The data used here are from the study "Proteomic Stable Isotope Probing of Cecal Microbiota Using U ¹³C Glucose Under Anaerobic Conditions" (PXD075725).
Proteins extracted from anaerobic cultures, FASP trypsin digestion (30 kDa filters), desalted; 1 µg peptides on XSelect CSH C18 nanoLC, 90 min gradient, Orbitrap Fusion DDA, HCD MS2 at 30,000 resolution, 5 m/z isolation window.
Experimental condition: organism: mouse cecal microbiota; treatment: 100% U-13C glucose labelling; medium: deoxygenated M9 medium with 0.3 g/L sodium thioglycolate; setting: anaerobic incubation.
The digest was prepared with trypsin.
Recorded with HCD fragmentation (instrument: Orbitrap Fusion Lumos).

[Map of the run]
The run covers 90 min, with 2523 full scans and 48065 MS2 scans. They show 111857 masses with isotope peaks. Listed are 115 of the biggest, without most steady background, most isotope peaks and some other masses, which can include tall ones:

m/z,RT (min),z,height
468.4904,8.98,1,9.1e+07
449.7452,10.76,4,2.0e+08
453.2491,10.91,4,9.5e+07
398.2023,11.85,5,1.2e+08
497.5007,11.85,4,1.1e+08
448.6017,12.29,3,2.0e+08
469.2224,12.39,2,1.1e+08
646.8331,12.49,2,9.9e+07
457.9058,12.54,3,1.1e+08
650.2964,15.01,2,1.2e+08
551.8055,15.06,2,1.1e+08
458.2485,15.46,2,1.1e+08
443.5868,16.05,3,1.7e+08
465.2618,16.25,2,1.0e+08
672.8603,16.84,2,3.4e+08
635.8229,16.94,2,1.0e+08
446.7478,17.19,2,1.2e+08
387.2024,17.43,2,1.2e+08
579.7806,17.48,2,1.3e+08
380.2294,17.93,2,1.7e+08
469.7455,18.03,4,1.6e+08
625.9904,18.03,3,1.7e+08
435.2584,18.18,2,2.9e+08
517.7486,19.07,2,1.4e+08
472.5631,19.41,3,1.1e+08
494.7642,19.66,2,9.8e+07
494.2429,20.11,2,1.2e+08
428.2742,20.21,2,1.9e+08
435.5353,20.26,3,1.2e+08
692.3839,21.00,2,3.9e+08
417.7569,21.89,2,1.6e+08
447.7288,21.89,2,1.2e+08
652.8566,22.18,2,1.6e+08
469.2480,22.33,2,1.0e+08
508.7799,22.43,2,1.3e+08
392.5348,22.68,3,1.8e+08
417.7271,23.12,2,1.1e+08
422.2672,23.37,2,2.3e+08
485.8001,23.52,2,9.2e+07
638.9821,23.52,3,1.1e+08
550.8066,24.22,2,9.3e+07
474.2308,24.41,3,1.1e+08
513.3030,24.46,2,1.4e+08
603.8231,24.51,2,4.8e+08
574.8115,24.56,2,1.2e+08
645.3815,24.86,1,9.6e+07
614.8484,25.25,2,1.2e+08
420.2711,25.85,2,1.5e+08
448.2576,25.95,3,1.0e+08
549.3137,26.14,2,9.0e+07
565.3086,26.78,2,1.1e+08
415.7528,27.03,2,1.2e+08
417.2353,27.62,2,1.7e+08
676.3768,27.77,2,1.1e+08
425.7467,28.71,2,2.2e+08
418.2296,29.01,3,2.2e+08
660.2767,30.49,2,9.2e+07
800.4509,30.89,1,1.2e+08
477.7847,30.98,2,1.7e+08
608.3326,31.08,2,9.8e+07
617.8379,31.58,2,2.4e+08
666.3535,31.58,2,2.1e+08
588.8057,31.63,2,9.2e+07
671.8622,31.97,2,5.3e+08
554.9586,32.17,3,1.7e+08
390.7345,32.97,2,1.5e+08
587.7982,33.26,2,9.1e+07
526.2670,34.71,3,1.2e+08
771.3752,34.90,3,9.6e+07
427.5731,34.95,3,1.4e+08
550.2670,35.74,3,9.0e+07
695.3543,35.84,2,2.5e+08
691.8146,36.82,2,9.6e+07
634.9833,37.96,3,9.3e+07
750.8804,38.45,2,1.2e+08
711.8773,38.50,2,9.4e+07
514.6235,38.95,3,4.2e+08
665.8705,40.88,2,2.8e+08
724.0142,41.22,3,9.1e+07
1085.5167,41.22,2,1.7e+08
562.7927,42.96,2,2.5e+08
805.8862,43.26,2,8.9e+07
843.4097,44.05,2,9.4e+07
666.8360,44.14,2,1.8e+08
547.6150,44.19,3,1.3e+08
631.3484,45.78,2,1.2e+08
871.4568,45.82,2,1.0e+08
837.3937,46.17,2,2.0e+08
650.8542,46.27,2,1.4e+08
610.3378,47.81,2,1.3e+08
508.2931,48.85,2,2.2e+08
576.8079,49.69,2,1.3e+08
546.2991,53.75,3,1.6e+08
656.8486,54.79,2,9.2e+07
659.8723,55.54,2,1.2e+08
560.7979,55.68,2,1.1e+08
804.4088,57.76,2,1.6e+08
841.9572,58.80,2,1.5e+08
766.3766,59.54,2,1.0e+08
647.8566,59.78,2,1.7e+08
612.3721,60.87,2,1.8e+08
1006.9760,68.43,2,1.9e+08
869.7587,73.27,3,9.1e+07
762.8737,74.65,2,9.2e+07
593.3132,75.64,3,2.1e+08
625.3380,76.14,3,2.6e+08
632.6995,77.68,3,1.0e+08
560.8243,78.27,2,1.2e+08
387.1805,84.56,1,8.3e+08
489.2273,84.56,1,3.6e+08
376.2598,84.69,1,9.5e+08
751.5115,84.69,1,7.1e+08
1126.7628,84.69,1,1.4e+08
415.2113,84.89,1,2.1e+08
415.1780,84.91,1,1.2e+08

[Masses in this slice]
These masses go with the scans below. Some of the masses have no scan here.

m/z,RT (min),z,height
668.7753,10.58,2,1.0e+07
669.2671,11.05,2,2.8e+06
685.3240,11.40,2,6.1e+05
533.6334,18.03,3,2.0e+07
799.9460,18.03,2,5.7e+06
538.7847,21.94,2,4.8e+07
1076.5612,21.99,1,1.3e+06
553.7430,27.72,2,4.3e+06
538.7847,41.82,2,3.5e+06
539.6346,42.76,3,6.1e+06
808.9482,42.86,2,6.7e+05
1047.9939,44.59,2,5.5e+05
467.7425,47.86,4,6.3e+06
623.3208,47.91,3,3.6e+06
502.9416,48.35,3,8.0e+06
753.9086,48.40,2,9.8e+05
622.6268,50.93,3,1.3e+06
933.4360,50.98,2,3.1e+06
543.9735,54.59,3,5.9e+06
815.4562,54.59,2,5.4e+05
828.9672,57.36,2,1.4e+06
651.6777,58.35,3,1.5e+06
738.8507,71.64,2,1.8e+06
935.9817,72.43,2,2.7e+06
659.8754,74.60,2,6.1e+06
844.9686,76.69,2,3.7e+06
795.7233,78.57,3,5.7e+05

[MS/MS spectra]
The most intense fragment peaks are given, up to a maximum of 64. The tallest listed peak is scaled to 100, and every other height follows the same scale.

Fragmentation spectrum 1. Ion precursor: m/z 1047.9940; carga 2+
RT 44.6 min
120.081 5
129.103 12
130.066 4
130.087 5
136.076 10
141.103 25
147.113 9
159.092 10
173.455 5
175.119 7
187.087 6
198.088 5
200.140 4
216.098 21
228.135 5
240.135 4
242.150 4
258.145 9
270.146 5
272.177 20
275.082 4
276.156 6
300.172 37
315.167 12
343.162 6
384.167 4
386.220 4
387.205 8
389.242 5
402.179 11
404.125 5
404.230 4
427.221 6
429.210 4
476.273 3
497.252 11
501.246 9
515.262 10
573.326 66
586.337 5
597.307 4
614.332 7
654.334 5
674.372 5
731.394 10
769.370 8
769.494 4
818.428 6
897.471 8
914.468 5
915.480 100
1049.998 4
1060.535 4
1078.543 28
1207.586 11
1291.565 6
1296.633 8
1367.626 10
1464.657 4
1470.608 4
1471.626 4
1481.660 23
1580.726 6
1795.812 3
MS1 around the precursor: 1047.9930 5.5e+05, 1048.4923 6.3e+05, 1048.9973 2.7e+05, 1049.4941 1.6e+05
Best match: IWSQVNC[Carbamidomethyl]EYPSGTPSLEK
Chance of being right: 0.99
Marked peaks:
147.113 y1
276.156 y2
389.242 y3
476.273 y4
573.326 y5
674.372 y6
731.394 y7
818.428 y8
915.480 y9
1078.543 y10
1207.586 y11
1367.626 y12
1481.660 y13
1580.726 y14
1795.812 y16
300.172 b2
387.205 b3
515.262 b4
614.332 b5
129.103 y1-H2O
130.087 y1-NH3
258.145 y2-H2O
897.471 y9-H2O
1060.535 y10-H2O
497.252 b4-H2O
597.307 b5-NH3
272.177 a2
586.337 a5
198.088 internal SQ-H2O
200.140 internal QV-CO
216.098 internal SQ
228.135 internal QV
275.082 internal NC[Carbamidomethyl]
315.167 internal SQV
343.162 internal PSGT
384.167 internal WSQ-H2O
402.179 internal WSQ
404.125 internal NC[Carbamidomethyl]E
427.221 internal PSLE
429.210 internal SQVN
501.246 internal WSQV
136.076 imm(Y)
159.092 imm(W)

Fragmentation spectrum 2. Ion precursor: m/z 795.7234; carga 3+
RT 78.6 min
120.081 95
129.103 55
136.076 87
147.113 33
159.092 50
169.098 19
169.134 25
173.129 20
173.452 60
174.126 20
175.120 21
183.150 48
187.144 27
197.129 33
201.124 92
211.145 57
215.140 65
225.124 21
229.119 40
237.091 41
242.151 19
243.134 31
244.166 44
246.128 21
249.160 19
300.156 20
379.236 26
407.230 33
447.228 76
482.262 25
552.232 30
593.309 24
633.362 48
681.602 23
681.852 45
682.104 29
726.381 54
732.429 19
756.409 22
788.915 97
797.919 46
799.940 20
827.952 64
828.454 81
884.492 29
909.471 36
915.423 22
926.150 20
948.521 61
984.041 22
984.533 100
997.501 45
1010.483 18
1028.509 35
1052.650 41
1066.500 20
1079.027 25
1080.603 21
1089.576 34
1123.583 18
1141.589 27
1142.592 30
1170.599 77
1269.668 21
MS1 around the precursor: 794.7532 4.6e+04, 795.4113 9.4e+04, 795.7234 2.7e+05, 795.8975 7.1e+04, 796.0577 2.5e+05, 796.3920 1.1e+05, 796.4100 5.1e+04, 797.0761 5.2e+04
Best match: DLYGGDTVREAAEVFDSVLSNK
Chance of being right: 0.60
Marked peaks:
147.113 y1
909.471 y8
997.501 y19++
1079.027 y20++
229.119 b2
129.103 y1-H2O
1010.483 b19-H2O++
201.124 a2
120.081 imm(F)
136.076 imm(Y)

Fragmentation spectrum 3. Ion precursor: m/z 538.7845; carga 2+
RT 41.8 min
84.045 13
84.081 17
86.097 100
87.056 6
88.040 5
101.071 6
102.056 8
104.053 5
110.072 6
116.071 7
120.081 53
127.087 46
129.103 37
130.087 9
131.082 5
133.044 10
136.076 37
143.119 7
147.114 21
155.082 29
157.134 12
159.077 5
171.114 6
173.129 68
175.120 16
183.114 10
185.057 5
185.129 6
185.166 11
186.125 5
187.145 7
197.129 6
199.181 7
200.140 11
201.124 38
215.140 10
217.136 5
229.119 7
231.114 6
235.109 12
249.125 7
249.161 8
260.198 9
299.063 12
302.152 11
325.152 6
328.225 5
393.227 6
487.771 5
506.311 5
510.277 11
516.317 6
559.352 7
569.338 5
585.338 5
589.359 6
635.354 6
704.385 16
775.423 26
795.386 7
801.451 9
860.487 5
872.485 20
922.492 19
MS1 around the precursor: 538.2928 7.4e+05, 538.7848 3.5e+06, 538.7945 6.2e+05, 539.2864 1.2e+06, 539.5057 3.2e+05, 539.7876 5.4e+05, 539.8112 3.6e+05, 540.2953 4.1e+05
Best match: GPFADESLLK
Chance of being right: 0.99
Marked peaks:
147.114 y1
260.198 y2
589.359 y5
704.385 y6
775.423 y7
922.492 y8
510.277 y9++
155.082 b2
302.152 b3
129.103 y1-H2O
130.087 y1-NH3
127.087 a2
84.045 imm(E-H2O)
84.081 imm(K-NH3)
86.097 imm(L/I)
88.040 imm(D)
102.056 imm(E)
120.081 imm(F)

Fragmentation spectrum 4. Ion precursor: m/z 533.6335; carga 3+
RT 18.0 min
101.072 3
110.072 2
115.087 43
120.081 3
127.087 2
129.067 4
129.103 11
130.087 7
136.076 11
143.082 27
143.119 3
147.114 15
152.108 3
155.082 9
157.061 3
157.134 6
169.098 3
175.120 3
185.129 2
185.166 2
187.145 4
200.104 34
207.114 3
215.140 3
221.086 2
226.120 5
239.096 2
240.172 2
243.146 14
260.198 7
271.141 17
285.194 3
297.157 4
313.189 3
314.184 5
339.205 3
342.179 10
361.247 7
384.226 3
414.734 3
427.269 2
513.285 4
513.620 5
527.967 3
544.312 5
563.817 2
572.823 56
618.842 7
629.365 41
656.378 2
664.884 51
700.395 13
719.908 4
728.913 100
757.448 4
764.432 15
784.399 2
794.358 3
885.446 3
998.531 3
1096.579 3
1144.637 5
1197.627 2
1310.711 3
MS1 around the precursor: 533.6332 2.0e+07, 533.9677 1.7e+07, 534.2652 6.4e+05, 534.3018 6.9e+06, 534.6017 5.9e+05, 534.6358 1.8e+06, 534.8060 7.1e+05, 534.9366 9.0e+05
Best match: AAGAAIGSSRPVAETLK
Chance of being right: 0.99
Marked peaks:
147.114 y1
260.198 y2
361.247 y3
757.448 y7
544.312 y10++
1144.637 y11
572.823 y11++
629.365 y12++
664.884 y13++
700.395 y14++
728.913 y15++
764.432 y16++
143.082 b2
200.104 b3
271.141 b4
342.179 b5
129.103 y1-H2O
130.087 y1-NH3
563.817 y11-H2O++
719.908 y15-H2O++
115.087 a2
243.146 a4
314.184 a5
101.072 internal AG-CO
129.067 internal AG
157.134 internal AI-CO
185.129 internal AI
187.145 internal TL-CO
215.140 internal TL
313.189 internal GAAI

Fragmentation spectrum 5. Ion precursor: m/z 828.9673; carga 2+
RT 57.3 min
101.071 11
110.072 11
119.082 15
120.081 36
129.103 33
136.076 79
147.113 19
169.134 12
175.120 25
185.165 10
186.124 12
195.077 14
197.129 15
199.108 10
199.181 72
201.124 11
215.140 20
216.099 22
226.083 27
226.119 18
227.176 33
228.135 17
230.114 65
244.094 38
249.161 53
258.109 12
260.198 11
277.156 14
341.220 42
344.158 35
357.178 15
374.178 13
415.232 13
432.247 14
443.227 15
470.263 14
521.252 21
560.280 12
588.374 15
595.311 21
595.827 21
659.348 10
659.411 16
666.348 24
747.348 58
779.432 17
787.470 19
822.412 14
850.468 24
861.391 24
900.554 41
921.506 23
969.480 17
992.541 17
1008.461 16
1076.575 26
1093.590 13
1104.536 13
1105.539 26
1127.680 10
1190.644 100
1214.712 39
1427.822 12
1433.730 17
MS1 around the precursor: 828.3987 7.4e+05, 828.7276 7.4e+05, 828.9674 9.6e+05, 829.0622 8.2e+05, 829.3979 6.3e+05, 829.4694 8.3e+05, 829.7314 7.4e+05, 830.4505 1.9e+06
Best match: TQNVSNIIQAGGTILK
Chance of being right: 0.99
Marked peaks:
147.113 y1
260.198 y2
588.374 y6
659.411 y7
787.470 y8
900.554 y9
1127.680 y11
1214.712 y12
1427.822 y14
230.114 b2
344.158 b3
443.227 b4
129.103 y1-H2O
415.232 a4
101.071 imm(Q)

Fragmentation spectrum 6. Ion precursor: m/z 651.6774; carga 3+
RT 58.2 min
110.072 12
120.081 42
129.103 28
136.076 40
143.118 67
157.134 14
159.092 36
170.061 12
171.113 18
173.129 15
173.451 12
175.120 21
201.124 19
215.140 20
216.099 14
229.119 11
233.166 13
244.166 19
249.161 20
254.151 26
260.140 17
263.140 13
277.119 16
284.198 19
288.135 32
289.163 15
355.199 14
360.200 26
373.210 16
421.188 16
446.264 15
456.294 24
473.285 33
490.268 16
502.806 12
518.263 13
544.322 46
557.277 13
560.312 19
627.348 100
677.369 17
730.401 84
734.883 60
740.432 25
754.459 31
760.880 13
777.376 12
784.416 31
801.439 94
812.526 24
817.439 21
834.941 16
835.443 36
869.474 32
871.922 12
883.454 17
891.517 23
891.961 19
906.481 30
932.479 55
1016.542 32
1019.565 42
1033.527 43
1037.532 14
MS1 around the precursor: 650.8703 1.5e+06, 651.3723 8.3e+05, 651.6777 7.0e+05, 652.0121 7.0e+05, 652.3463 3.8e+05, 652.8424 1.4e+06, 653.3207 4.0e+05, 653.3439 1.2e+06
Best match: GINTVDSFDIHGQIPALR
Chance of being right: 0.99
Marked peaks:
175.120 y1
456.294 y4
754.459 y7
891.517 y8
446.264 y8++
502.806 y9++
677.369 y12++
734.883 y13++
784.416 y14++
834.941 y15++
891.961 y16++
171.113 b2
883.454 y16-NH3++
143.118 a2
110.072 imm(H)
120.081 imm(F)
Looks chimeric with: LGLFEIPATNPK/2 at m/z 650.37, with y2 244.166, b3 284.198, b5 560.312, y6 627.348, y7 740.432, y8 869.474, y9 1016.542

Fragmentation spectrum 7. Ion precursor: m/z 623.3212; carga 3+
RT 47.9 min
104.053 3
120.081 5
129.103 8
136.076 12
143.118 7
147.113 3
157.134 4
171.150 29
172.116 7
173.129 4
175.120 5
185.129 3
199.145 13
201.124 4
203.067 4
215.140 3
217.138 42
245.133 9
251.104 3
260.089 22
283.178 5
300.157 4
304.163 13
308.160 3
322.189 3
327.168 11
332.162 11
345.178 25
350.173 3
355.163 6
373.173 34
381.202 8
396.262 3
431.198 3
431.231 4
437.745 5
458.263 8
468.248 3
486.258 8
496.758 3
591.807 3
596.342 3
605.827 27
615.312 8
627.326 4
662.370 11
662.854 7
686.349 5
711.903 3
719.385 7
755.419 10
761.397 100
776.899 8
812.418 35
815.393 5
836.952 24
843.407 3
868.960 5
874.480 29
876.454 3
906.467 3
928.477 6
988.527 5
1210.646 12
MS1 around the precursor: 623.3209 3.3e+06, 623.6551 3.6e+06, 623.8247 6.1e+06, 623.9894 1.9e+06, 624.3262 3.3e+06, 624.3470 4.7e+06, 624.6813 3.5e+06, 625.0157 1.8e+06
Best match: MIADIAAGHISIEHSFR
Chance of being right: 0.99
Marked peaks:
175.120 y1
322.189 y2
988.527 y8
591.807 y10++
627.326 y11++
719.385 y13++
776.899 y14++
812.418 y15++
868.960 y16++
245.133 b2
431.198 b4
486.258 y8-NH3++
217.138 a2
300.157 internal IAD
104.053 imm(M)
120.081 imm(F)
Looks chimeric with: SDGIIPVNEFR/2 at m/z 623.82, with b2 203.067, b3 260.089, b4 373.173, y6 761.397, y7 874.480

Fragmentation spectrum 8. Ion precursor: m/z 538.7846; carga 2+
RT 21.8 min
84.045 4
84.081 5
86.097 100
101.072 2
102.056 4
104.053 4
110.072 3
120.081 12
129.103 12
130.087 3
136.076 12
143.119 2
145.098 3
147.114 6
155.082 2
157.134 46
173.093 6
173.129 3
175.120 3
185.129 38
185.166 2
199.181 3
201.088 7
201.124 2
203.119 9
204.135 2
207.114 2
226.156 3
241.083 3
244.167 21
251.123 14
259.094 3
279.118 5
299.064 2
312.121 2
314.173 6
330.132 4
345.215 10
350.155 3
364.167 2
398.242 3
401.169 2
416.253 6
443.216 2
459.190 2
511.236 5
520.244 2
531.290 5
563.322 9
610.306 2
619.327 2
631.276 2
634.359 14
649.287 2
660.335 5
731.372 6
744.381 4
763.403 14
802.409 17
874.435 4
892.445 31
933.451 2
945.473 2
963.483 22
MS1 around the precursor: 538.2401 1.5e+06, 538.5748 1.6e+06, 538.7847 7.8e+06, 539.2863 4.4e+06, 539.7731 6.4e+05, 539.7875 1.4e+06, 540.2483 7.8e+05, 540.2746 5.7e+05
Best match: IAEEAFATPK
Chance of being right: 0.99
Marked peaks:
147.114 y1
244.167 y2
345.215 y3
416.253 y4
563.322 y5
634.359 y6
763.403 y7
892.445 y8
963.483 y9
185.129 b2
314.173 b3
443.216 b4
129.103 y1-H2O
130.087 y1-NH3
226.156 y2-H2O
398.242 y4-H2O
874.435 y8-H2O
945.473 y9-H2O
157.134 a2
145.098 internal AT-CO
155.082 internal AT-H2O
173.093 internal AT
201.088 internal AE
241.083 internal EE-H2O
259.094 internal EE
312.121 internal AEE-H2O
330.132 internal AEE
401.169 internal AEEA
84.045 imm(E-H2O)
84.081 imm(K-NH3)
86.097 imm(L/I)
102.056 imm(E)
120.081 imm(F)

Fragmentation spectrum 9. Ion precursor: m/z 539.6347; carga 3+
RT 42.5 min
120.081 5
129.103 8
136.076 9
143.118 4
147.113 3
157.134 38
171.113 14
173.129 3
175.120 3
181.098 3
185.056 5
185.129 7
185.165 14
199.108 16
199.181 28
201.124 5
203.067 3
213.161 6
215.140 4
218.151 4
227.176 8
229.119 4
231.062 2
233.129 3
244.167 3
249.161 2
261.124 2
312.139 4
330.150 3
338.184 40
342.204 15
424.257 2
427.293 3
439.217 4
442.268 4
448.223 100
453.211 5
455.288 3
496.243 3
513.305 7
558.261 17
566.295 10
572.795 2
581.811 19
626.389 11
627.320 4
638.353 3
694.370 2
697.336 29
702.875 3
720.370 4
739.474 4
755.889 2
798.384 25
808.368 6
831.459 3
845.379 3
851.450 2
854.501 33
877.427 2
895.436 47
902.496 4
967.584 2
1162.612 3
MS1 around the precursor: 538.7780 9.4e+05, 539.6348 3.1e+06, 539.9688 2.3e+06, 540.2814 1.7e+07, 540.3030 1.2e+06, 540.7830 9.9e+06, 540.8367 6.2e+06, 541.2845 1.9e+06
Best match: IVELPYAGELKAGEK
Chance of being right: 0.90
Marked peaks:
147.113 y1
831.459 y8
902.496 y9
1162.612 y11
581.811 y11++
638.353 y12++
702.875 y13++
213.161 b2
342.204 b3
455.288 b4
129.103 y1-H2O
185.165 a2
427.293 a4
136.076 imm(Y)

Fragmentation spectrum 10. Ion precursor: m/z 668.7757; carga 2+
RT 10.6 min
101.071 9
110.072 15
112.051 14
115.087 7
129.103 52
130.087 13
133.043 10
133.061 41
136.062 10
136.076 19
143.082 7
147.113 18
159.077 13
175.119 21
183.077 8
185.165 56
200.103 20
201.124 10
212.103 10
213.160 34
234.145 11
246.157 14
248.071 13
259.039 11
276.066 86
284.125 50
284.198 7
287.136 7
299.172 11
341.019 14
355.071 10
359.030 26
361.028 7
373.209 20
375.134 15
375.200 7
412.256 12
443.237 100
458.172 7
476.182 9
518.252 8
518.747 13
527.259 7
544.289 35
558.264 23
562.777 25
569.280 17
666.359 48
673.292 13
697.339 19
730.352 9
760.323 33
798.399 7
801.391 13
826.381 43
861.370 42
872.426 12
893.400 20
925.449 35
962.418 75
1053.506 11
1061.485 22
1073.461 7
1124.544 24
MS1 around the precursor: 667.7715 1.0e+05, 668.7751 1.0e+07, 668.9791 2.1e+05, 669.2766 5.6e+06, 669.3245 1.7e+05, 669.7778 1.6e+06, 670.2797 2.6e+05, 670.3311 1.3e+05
Best match: DC[Carbamidomethyl]VTTSDDPNGR
Chance of being right: 0.99
Marked peaks:
175.119 y1
443.237 y4
558.264 y5
673.292 y6
760.323 y7
861.370 y8
962.418 y9
1061.485 y10
276.066 b2
375.134 b3
476.182 b4
458.172 b4-H2O
248.071 a2
133.043 imm(C(cam))

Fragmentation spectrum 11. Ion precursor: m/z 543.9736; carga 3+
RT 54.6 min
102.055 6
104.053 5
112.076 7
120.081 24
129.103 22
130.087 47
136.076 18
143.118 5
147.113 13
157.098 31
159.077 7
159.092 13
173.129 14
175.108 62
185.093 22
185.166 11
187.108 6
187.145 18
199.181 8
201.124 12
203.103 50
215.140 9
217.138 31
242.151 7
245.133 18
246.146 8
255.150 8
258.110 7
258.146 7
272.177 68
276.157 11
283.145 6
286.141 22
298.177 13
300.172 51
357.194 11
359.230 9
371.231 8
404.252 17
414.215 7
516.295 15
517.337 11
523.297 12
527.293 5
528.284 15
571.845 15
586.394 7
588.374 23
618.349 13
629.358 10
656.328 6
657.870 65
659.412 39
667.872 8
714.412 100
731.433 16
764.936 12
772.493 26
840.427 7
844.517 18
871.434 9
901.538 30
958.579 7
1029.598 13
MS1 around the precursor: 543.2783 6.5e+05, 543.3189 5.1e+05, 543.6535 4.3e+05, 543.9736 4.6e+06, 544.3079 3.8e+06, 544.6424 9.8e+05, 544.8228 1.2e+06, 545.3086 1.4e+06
Best match: TTLGDLEALAELKQK
Chance of being right: 0.99
Marked peaks:
147.113 y1
1029.598 y9
571.845 y10++
629.358 y11++
657.870 y12++
714.412 y13++
764.936 y14++
203.103 b2
129.103 y1-H2O
130.087 y1-NH3
258.146 y2-NH3
185.093 b2-H2O
298.177 b3-H2O
175.108 a2
286.141 internal LGD
371.231 internal ELK
102.055 imm(E)

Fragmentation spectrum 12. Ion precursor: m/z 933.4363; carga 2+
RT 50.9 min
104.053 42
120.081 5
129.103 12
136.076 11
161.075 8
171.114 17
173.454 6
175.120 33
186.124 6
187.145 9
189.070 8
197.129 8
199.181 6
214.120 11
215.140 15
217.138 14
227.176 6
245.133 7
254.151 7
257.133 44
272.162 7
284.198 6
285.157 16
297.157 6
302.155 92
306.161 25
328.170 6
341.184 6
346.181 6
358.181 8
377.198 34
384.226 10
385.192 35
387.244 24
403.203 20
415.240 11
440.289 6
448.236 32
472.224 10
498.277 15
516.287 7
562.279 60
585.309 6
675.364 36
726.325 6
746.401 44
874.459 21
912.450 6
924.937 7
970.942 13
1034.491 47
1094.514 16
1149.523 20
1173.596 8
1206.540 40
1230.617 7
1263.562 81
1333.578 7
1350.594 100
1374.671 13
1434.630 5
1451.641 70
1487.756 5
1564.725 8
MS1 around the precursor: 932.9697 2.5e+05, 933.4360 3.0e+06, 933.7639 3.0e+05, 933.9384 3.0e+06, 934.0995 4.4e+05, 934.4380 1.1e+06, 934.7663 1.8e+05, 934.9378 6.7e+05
Best match: IGMLTSGGDC[Carbamidomethyl]QALNAAMR
Chance of being right: 0.99
Marked peaks:
175.120 y1
306.161 y2
377.198 y3
448.236 y4
562.279 y5
675.364 y6
746.401 y7
874.459 y8
1034.491 y9
1149.523 y10
1206.540 y11
1263.562 y12
1350.594 y13
1451.641 y14
726.325 y14++
1564.725 y15
171.114 b2
302.155 b3
415.240 b4
516.287 b5
1333.578 y13-NH3
498.277 b5-H2O
585.309 b6-H2O
387.244 a4
161.075 internal GM-CO
187.145 internal LT-CO
189.070 internal GM
197.129 internal LT-H2O
215.140 internal LT
217.138 internal ML-CO
245.133 internal ML
328.170 internal MLT-H2O
346.181 internal MLT
403.203 internal GMLT
104.053 imm(M)

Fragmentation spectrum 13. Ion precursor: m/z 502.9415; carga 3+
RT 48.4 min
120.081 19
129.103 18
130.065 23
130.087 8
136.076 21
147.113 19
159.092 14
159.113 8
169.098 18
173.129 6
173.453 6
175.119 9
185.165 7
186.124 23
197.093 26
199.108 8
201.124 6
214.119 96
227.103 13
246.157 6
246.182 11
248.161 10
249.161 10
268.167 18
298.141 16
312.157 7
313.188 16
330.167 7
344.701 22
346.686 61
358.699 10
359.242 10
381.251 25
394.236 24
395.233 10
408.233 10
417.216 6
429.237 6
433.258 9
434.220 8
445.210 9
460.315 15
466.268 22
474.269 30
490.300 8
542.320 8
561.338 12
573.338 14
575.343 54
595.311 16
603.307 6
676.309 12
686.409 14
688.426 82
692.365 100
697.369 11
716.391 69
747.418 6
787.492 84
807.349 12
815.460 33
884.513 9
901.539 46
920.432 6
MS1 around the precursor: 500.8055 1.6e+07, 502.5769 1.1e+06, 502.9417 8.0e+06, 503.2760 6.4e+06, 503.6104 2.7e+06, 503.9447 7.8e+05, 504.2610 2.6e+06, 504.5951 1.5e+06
Best match: LYRPWVPEAFTK
Chance of being right: 0.99
Marked peaks:
147.113 y1
248.161 y2
395.233 y3
466.268 y4
595.311 y5
692.365 y6
346.686 y6++
697.369 y11++
433.258 b3
716.391 b5
358.699 b5++
815.460 b6
408.233 b6++
129.103 y1-H2O
130.087 y1-NH3
249.161 a2
298.141 internal PEA
445.210 internal PEAF
603.307 internal YRPW
120.081 imm(F)
136.076 imm(Y)
159.092 imm(W)

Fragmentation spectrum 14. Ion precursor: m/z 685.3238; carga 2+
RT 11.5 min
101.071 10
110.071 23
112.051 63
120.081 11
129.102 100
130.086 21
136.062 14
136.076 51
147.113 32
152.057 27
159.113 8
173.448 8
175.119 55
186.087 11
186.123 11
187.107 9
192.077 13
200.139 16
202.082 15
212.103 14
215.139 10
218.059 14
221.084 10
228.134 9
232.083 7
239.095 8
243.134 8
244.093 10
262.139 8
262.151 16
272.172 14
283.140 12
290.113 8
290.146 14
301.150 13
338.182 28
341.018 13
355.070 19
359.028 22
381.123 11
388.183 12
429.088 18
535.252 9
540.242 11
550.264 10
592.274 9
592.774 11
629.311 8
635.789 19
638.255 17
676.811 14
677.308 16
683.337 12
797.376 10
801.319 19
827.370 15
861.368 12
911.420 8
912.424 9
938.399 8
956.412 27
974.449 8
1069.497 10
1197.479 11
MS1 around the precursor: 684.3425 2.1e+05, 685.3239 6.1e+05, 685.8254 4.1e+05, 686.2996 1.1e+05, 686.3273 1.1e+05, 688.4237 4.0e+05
Best match: VSNLENYC[Carbamidomethyl]KDK
Chance of being right: 0.99
Marked peaks:
147.113 y1
262.139 y2
550.264 y4
827.370 y6
956.412 y7
1069.497 y8
535.252 y8++
592.274 y9++
635.789 y10++
187.107 b2
301.150 b3
129.102 y1-H2O
130.086 y1-NH3
938.399 y7-H2O
283.140 b3-H2O
159.113 a2
676.811 parent-NH3++
136.076 imm(Y)
592.774 y9++ M+1
677.308 parent-NH3++ M+1

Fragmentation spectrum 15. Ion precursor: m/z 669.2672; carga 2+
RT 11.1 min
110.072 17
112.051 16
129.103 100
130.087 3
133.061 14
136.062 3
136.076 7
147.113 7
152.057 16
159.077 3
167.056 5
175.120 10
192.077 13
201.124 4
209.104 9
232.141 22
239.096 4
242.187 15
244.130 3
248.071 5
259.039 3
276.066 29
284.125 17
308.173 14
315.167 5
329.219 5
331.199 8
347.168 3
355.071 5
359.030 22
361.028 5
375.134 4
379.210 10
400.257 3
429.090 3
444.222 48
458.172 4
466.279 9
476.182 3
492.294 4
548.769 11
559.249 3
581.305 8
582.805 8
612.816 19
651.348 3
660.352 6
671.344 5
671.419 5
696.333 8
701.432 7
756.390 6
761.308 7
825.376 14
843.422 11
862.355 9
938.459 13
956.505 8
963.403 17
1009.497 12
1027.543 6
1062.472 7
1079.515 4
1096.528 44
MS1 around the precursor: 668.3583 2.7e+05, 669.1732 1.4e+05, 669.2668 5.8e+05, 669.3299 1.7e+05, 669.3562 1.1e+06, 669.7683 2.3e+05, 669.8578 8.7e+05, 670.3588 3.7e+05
Against scan 10, the neutral mass is about 0.98 Da heavier. The peaks in common include scan 10's b2, b3, b4 and y1. Moved by the same mass: scan 10's y4 to 444.222, y5 to 559.249, y7 to 761.308, y8 to 862.355, y9 to 963.403.
Best match: DC[Carbamidomethyl]VTTSDDPN[Deamidated]GR
Chance of being right: 0.99
Marked peaks:
175.120 y1
232.141 y2
347.168 y3
444.222 y4
559.249 y5
761.308 y7
862.355 y8
963.403 y9
1062.472 y10
276.066 b2
375.134 b3
476.182 b4
458.172 b4-H2O
248.071 a2

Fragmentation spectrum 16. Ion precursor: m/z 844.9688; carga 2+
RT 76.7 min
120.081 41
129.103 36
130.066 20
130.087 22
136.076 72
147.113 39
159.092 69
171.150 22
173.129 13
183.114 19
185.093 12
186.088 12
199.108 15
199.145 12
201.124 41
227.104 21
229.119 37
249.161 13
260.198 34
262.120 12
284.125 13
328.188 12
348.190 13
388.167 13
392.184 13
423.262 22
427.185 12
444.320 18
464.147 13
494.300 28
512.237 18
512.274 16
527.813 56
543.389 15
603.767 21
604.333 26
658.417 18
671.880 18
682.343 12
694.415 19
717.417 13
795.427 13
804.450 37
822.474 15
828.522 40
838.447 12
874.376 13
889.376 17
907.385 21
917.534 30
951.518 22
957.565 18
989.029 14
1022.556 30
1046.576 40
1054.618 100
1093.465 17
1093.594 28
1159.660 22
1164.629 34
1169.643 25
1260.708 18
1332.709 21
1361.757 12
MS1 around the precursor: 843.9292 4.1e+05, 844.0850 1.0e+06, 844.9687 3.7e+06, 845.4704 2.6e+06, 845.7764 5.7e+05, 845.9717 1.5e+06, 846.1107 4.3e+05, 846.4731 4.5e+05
Best match: IDVTTLELSISQLEK
Chance of being right: 0.98
Marked peaks:
147.113 y1
604.333 y5
717.417 y6
804.450 y7
917.534 y8
1046.576 y9
1159.660 y10
1260.708 y11
1361.757 y12
229.119 b2
328.188 b3
129.103 y1-H2O
130.087 y1-NH3
512.274 b5-H2O
201.124 a2

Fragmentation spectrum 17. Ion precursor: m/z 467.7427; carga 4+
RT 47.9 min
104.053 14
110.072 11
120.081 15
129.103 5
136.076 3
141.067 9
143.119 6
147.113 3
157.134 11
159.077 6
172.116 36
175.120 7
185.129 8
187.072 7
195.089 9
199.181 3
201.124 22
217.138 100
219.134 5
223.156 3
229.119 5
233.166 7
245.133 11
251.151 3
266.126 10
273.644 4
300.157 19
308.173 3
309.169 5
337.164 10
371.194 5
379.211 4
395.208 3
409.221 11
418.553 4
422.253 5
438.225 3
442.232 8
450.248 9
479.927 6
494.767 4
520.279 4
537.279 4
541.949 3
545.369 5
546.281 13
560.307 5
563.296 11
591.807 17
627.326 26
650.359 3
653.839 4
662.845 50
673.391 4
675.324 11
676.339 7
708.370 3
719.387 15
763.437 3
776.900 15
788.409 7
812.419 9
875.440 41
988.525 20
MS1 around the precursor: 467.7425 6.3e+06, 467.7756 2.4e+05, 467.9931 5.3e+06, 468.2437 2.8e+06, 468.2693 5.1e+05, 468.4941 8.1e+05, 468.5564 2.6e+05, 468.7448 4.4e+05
The same neutral mass as scan 7, in a different charge state and at about the same time. Recurring here: scan 7's b2, y1, y8, y10++, y11++, y13++, y14++ and y15++.
Best match: MIADIAAGHISIEHSFR
Chance of being right: 0.99
Marked peaks:
175.120 y1
409.221 y3
546.281 y4
273.644 y4++
675.324 y5
788.409 y6
875.440 y7
438.225 y7++
988.525 y8
494.767 y8++
563.296 y9++
591.807 y10++
627.326 y11++
418.553 y11+++
662.845 y12++
442.232 y12+++
719.387 y13++
479.927 y13+++
776.900 y14++
812.419 y15++
541.949 y15+++
245.133 b2
653.839 y12-H2O++
217.138 a2
157.134 internal IA-CO
159.077 internal AD-CO
185.129 internal IA
187.072 internal AD
195.089 internal GH
201.124 internal IS
223.156 internal HI-CO
229.119 internal DI
251.151 internal HI
266.126 internal AGH
300.157 internal IAD
308.173 internal GHI
337.164 internal AAGH
371.194 internal ADIA
379.211 internal AGHI
395.208 internal GHIS
104.053 imm(M)
110.072 imm(H)
120.081 imm(F)

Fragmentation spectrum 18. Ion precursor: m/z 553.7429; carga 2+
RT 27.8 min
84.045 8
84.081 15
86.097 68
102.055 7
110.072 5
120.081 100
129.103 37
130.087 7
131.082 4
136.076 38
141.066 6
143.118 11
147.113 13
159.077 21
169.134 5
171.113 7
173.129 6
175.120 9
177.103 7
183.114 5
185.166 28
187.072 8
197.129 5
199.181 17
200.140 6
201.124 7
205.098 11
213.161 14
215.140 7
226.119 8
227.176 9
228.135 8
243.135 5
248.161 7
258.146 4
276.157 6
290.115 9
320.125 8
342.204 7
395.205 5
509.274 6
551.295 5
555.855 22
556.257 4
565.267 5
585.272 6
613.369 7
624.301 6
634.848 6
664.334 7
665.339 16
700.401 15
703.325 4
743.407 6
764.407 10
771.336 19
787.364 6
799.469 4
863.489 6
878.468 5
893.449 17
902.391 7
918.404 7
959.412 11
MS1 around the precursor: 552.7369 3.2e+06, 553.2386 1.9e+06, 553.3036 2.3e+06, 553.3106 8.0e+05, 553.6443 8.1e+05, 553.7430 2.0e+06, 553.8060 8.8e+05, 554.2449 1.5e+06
Best match: FGDYDGGFTK
Chance of being right: 0.99
Marked peaks:
147.113 y1
248.161 y2
509.274 y5
624.301 y6
787.364 y7
902.391 y8
959.412 y9
205.098 b2
320.125 b3
129.103 y1-H2O
130.087 y1-NH3
177.103 a2
84.081 imm(K-NH3)
120.081 imm(F)
136.076 imm(Y)
Looks chimeric with: VLEVNGVGYR/2 at m/z 553.30, with y1 175.120, b2 213.161, b3 342.204, y3 395.205, y5 551.295, y6 665.339, y7 764.407, y8 893.449

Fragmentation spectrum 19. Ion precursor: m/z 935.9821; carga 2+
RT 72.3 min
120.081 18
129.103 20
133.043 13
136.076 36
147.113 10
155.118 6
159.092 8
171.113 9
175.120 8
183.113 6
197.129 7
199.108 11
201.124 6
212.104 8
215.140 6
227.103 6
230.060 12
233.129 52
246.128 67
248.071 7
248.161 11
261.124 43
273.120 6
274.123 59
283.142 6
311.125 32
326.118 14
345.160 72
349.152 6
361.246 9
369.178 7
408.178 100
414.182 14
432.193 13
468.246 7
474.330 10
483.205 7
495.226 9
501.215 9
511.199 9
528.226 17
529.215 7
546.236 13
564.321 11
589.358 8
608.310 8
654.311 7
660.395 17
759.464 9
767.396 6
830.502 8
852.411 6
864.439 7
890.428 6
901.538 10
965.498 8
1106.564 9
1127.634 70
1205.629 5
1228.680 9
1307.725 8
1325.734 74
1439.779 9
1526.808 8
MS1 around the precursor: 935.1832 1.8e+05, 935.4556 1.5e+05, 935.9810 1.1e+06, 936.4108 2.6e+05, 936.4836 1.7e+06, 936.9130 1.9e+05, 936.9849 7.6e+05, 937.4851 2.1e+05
Best match: C[Carbamidomethyl]LASNPTPEAAVADLLTK
Chance of being right: 0.99
Marked peaks:
147.113 y1
248.161 y2
361.246 y3
474.330 y4
589.358 y5
660.395 y6
759.464 y7
830.502 y8
901.538 y9
1127.634 y11
564.321 y11++
1228.680 y12
1325.734 y13
1439.779 y14
1526.808 y15
274.123 b2
345.160 b3
432.193 b4
546.236 b5
129.103 y1-H2O
1307.725 y13-H2O
414.182 b4-H2O
528.226 b5-H2O
529.215 b5-NH3
133.043 a1
246.128 a2
171.113 internal AV
197.129 internal LT-H2O
199.108 internal PT
212.104 internal NP
215.140 internal LT
227.103 internal PE
273.120 internal ASN
369.178 internal PEAA
468.246 internal PEAAV

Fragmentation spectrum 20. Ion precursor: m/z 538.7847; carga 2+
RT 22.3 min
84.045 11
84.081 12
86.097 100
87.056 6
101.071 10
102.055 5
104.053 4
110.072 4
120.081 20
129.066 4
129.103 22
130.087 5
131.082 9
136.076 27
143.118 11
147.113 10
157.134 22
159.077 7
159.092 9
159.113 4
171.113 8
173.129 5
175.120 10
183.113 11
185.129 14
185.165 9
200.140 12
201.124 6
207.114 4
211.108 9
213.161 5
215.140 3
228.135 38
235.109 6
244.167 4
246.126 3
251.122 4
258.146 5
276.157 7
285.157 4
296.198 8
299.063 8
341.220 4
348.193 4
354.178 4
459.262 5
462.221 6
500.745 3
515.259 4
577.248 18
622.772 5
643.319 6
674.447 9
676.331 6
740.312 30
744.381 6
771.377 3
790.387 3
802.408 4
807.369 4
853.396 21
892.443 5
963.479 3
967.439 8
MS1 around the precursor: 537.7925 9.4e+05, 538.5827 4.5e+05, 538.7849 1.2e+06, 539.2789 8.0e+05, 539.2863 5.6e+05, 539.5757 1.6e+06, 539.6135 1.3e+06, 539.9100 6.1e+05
The same precursor as scan 8 and at about the same time. Recurring here: that scan's b2, y1, y2, y8 and y9.
Best match: IAEEAFATPK
Chance of being right: 0.70
Marked peaks:
147.113 y1
244.167 y2
892.443 y8
963.479 y9
185.129 b2
129.103 y1-H2O
130.087 y1-NH3
157.134 a2
84.045 imm(E-H2O)
84.081 imm(K-NH3)
86.097 imm(L/I)
102.055 imm(E)
120.081 imm(F)

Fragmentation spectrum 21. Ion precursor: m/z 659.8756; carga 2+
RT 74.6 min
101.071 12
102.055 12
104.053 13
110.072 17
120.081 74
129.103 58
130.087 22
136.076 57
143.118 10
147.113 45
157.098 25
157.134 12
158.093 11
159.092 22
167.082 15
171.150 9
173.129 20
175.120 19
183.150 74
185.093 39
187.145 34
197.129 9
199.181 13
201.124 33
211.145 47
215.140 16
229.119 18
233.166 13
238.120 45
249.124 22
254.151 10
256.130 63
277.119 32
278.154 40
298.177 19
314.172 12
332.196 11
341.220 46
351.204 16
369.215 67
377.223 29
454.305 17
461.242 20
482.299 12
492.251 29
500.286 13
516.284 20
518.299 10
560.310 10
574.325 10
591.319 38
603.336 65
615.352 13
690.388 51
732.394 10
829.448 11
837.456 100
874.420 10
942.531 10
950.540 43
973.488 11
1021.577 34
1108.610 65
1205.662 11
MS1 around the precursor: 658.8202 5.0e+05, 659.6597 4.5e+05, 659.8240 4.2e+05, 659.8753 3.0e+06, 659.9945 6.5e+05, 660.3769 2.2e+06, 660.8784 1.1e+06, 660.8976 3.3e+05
Best match: LPSALFVVDVMK
Chance of being right: 0.99
Marked peaks:
147.113 y1
278.154 y2
377.223 y3
492.251 y4
591.319 y5
690.388 y6
837.456 y7
950.540 y8
1021.577 y9
1108.610 y10
1205.662 y11
603.336 y11++
211.145 b2
298.177 b3
369.215 b4
482.299 b5
942.531 b9
129.103 y1-H2O
130.087 y1-NH3
351.204 b4-H2O
183.150 a2
341.220 a4
454.305 a5
157.098 internal PS-CO
167.082 internal PS-H2O
185.093 internal PS
238.120 internal PSA-H2O
256.130 internal PSA
314.172 internal VVD
332.196 internal ALF
461.242 internal FVVD
516.284 internal PSALF
615.352 internal PSALFV
104.053 imm(M)
120.081 imm(F)

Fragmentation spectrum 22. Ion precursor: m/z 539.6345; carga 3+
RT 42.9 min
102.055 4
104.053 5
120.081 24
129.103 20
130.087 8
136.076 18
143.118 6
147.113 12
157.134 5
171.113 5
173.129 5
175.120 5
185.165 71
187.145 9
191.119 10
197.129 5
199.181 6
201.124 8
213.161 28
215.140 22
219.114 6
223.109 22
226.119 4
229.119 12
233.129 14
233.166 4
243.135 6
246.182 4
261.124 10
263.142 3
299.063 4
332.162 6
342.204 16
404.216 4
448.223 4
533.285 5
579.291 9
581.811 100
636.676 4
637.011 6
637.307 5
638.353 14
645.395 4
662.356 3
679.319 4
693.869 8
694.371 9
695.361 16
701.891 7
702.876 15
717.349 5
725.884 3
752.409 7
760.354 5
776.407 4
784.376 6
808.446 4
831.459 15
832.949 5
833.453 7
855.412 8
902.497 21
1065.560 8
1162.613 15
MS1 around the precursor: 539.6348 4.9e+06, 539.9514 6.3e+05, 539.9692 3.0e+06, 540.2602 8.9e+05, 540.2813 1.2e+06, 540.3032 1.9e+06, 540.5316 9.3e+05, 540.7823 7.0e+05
The same precursor as scan 9 and at about the same time. Recurring here: that scan's b3, y1, y8, y9, y11, y11++, y12++ and y13++.
Best match: IVELPYAGELKAGEK
Chance of being right: 0.99
Marked peaks:
147.113 y1
404.216 y4
645.395 y6
831.459 y8
902.497 y9
1065.560 y10
533.285 y10++
1162.613 y11
581.811 y11++
638.353 y12++
702.876 y13++
752.409 y14++
213.161 b2
342.204 b3
129.103 y1-H2O
130.087 y1-NH3
693.869 y13-H2O++
185.165 a2
201.124 internal VE-CO
215.140 internal EL-CO
229.119 internal VE
233.129 internal PY-CO
243.135 internal EL
261.124 internal PY
332.162 internal PYA
102.055 imm(E)
136.076 imm(Y)
694.371 y13-H2O++ M+1

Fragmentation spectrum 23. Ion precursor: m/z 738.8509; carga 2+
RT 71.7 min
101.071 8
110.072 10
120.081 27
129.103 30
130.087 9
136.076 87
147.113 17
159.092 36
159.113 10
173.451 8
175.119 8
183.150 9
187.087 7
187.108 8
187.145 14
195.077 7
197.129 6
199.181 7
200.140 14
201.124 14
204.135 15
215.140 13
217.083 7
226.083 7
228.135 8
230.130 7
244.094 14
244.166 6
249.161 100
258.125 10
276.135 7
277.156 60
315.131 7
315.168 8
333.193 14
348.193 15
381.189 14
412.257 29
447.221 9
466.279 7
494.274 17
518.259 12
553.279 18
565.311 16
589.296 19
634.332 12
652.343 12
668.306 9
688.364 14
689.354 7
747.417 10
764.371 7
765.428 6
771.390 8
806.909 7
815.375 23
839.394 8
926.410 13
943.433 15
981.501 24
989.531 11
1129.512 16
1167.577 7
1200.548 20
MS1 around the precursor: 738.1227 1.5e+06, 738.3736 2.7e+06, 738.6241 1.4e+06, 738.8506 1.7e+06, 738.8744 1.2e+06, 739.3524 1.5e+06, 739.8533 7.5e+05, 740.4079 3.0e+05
Best match: LYAWQFDGYWK
Chance of being right: 0.99
Marked peaks:
147.113 y1
333.193 y2
553.279 y4
668.306 y5
815.375 y6
943.433 y7
1129.512 y8
1200.548 y9
277.156 b2
348.193 b3
129.103 y1-H2O
130.087 y1-NH3
926.410 y7-NH3
249.161 a2
230.130 internal AW-CO
258.125 internal AW
276.135 internal QF
101.071 imm(Q)
120.081 imm(F)
136.076 imm(Y)
159.092 imm(W)

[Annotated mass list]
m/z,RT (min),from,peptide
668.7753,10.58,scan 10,DC[Carbamidomethyl]VTTSDDPNGR
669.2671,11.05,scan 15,DC[Carbamidomethyl]VTTSDDPN[Deamidated]GR
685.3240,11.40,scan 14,VSNLENYC[Carbamidomethyl]KDK
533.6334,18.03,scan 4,AAGAAIGSSRPVAETLK
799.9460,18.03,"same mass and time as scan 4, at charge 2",AAGAAIGSSRPVAETLK
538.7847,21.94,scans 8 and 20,IAEEAFATPK
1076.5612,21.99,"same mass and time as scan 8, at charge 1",IAEEAFATPK
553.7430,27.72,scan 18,FGDYDGGFTK
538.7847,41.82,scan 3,GPFADESLLK
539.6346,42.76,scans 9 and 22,IVELPYAGELKAGEK
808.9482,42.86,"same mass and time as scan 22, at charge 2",IVELPYAGELKAGEK
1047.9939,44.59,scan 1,IWSQVNC[Carbamidomethyl]EYPSGTPSLEK
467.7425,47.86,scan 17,MIADIAAGHISIEHSFR
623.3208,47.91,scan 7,MIADIAAGHISIEHSFR
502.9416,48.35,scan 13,LYRPWVPEAFTK
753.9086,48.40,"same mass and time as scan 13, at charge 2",LYRPWVPEAFTK
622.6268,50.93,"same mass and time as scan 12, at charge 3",IGMLTSGGDC[Carbamidomethyl]QALNAAMR
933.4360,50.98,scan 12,IGMLTSGGDC[Carbamidomethyl]QALNAAMR
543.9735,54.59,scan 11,TTLGDLEALAELKQK
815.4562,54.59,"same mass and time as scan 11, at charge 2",TTLGDLEALAELKQK
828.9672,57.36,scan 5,TQNVSNIIQAGGTILK
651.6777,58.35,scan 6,GINTVDSFDIHGQIPALR
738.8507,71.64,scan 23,LYAWQFDGYWK
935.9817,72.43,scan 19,C[Carbamidomethyl]LASNPTPEAAVADLLTK
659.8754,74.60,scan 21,LPSALFVVDVMK
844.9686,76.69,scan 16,IDVTTLELSISQLEK
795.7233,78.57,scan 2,DLYGGDTVREAAEVFDSVLSNK (uncertain)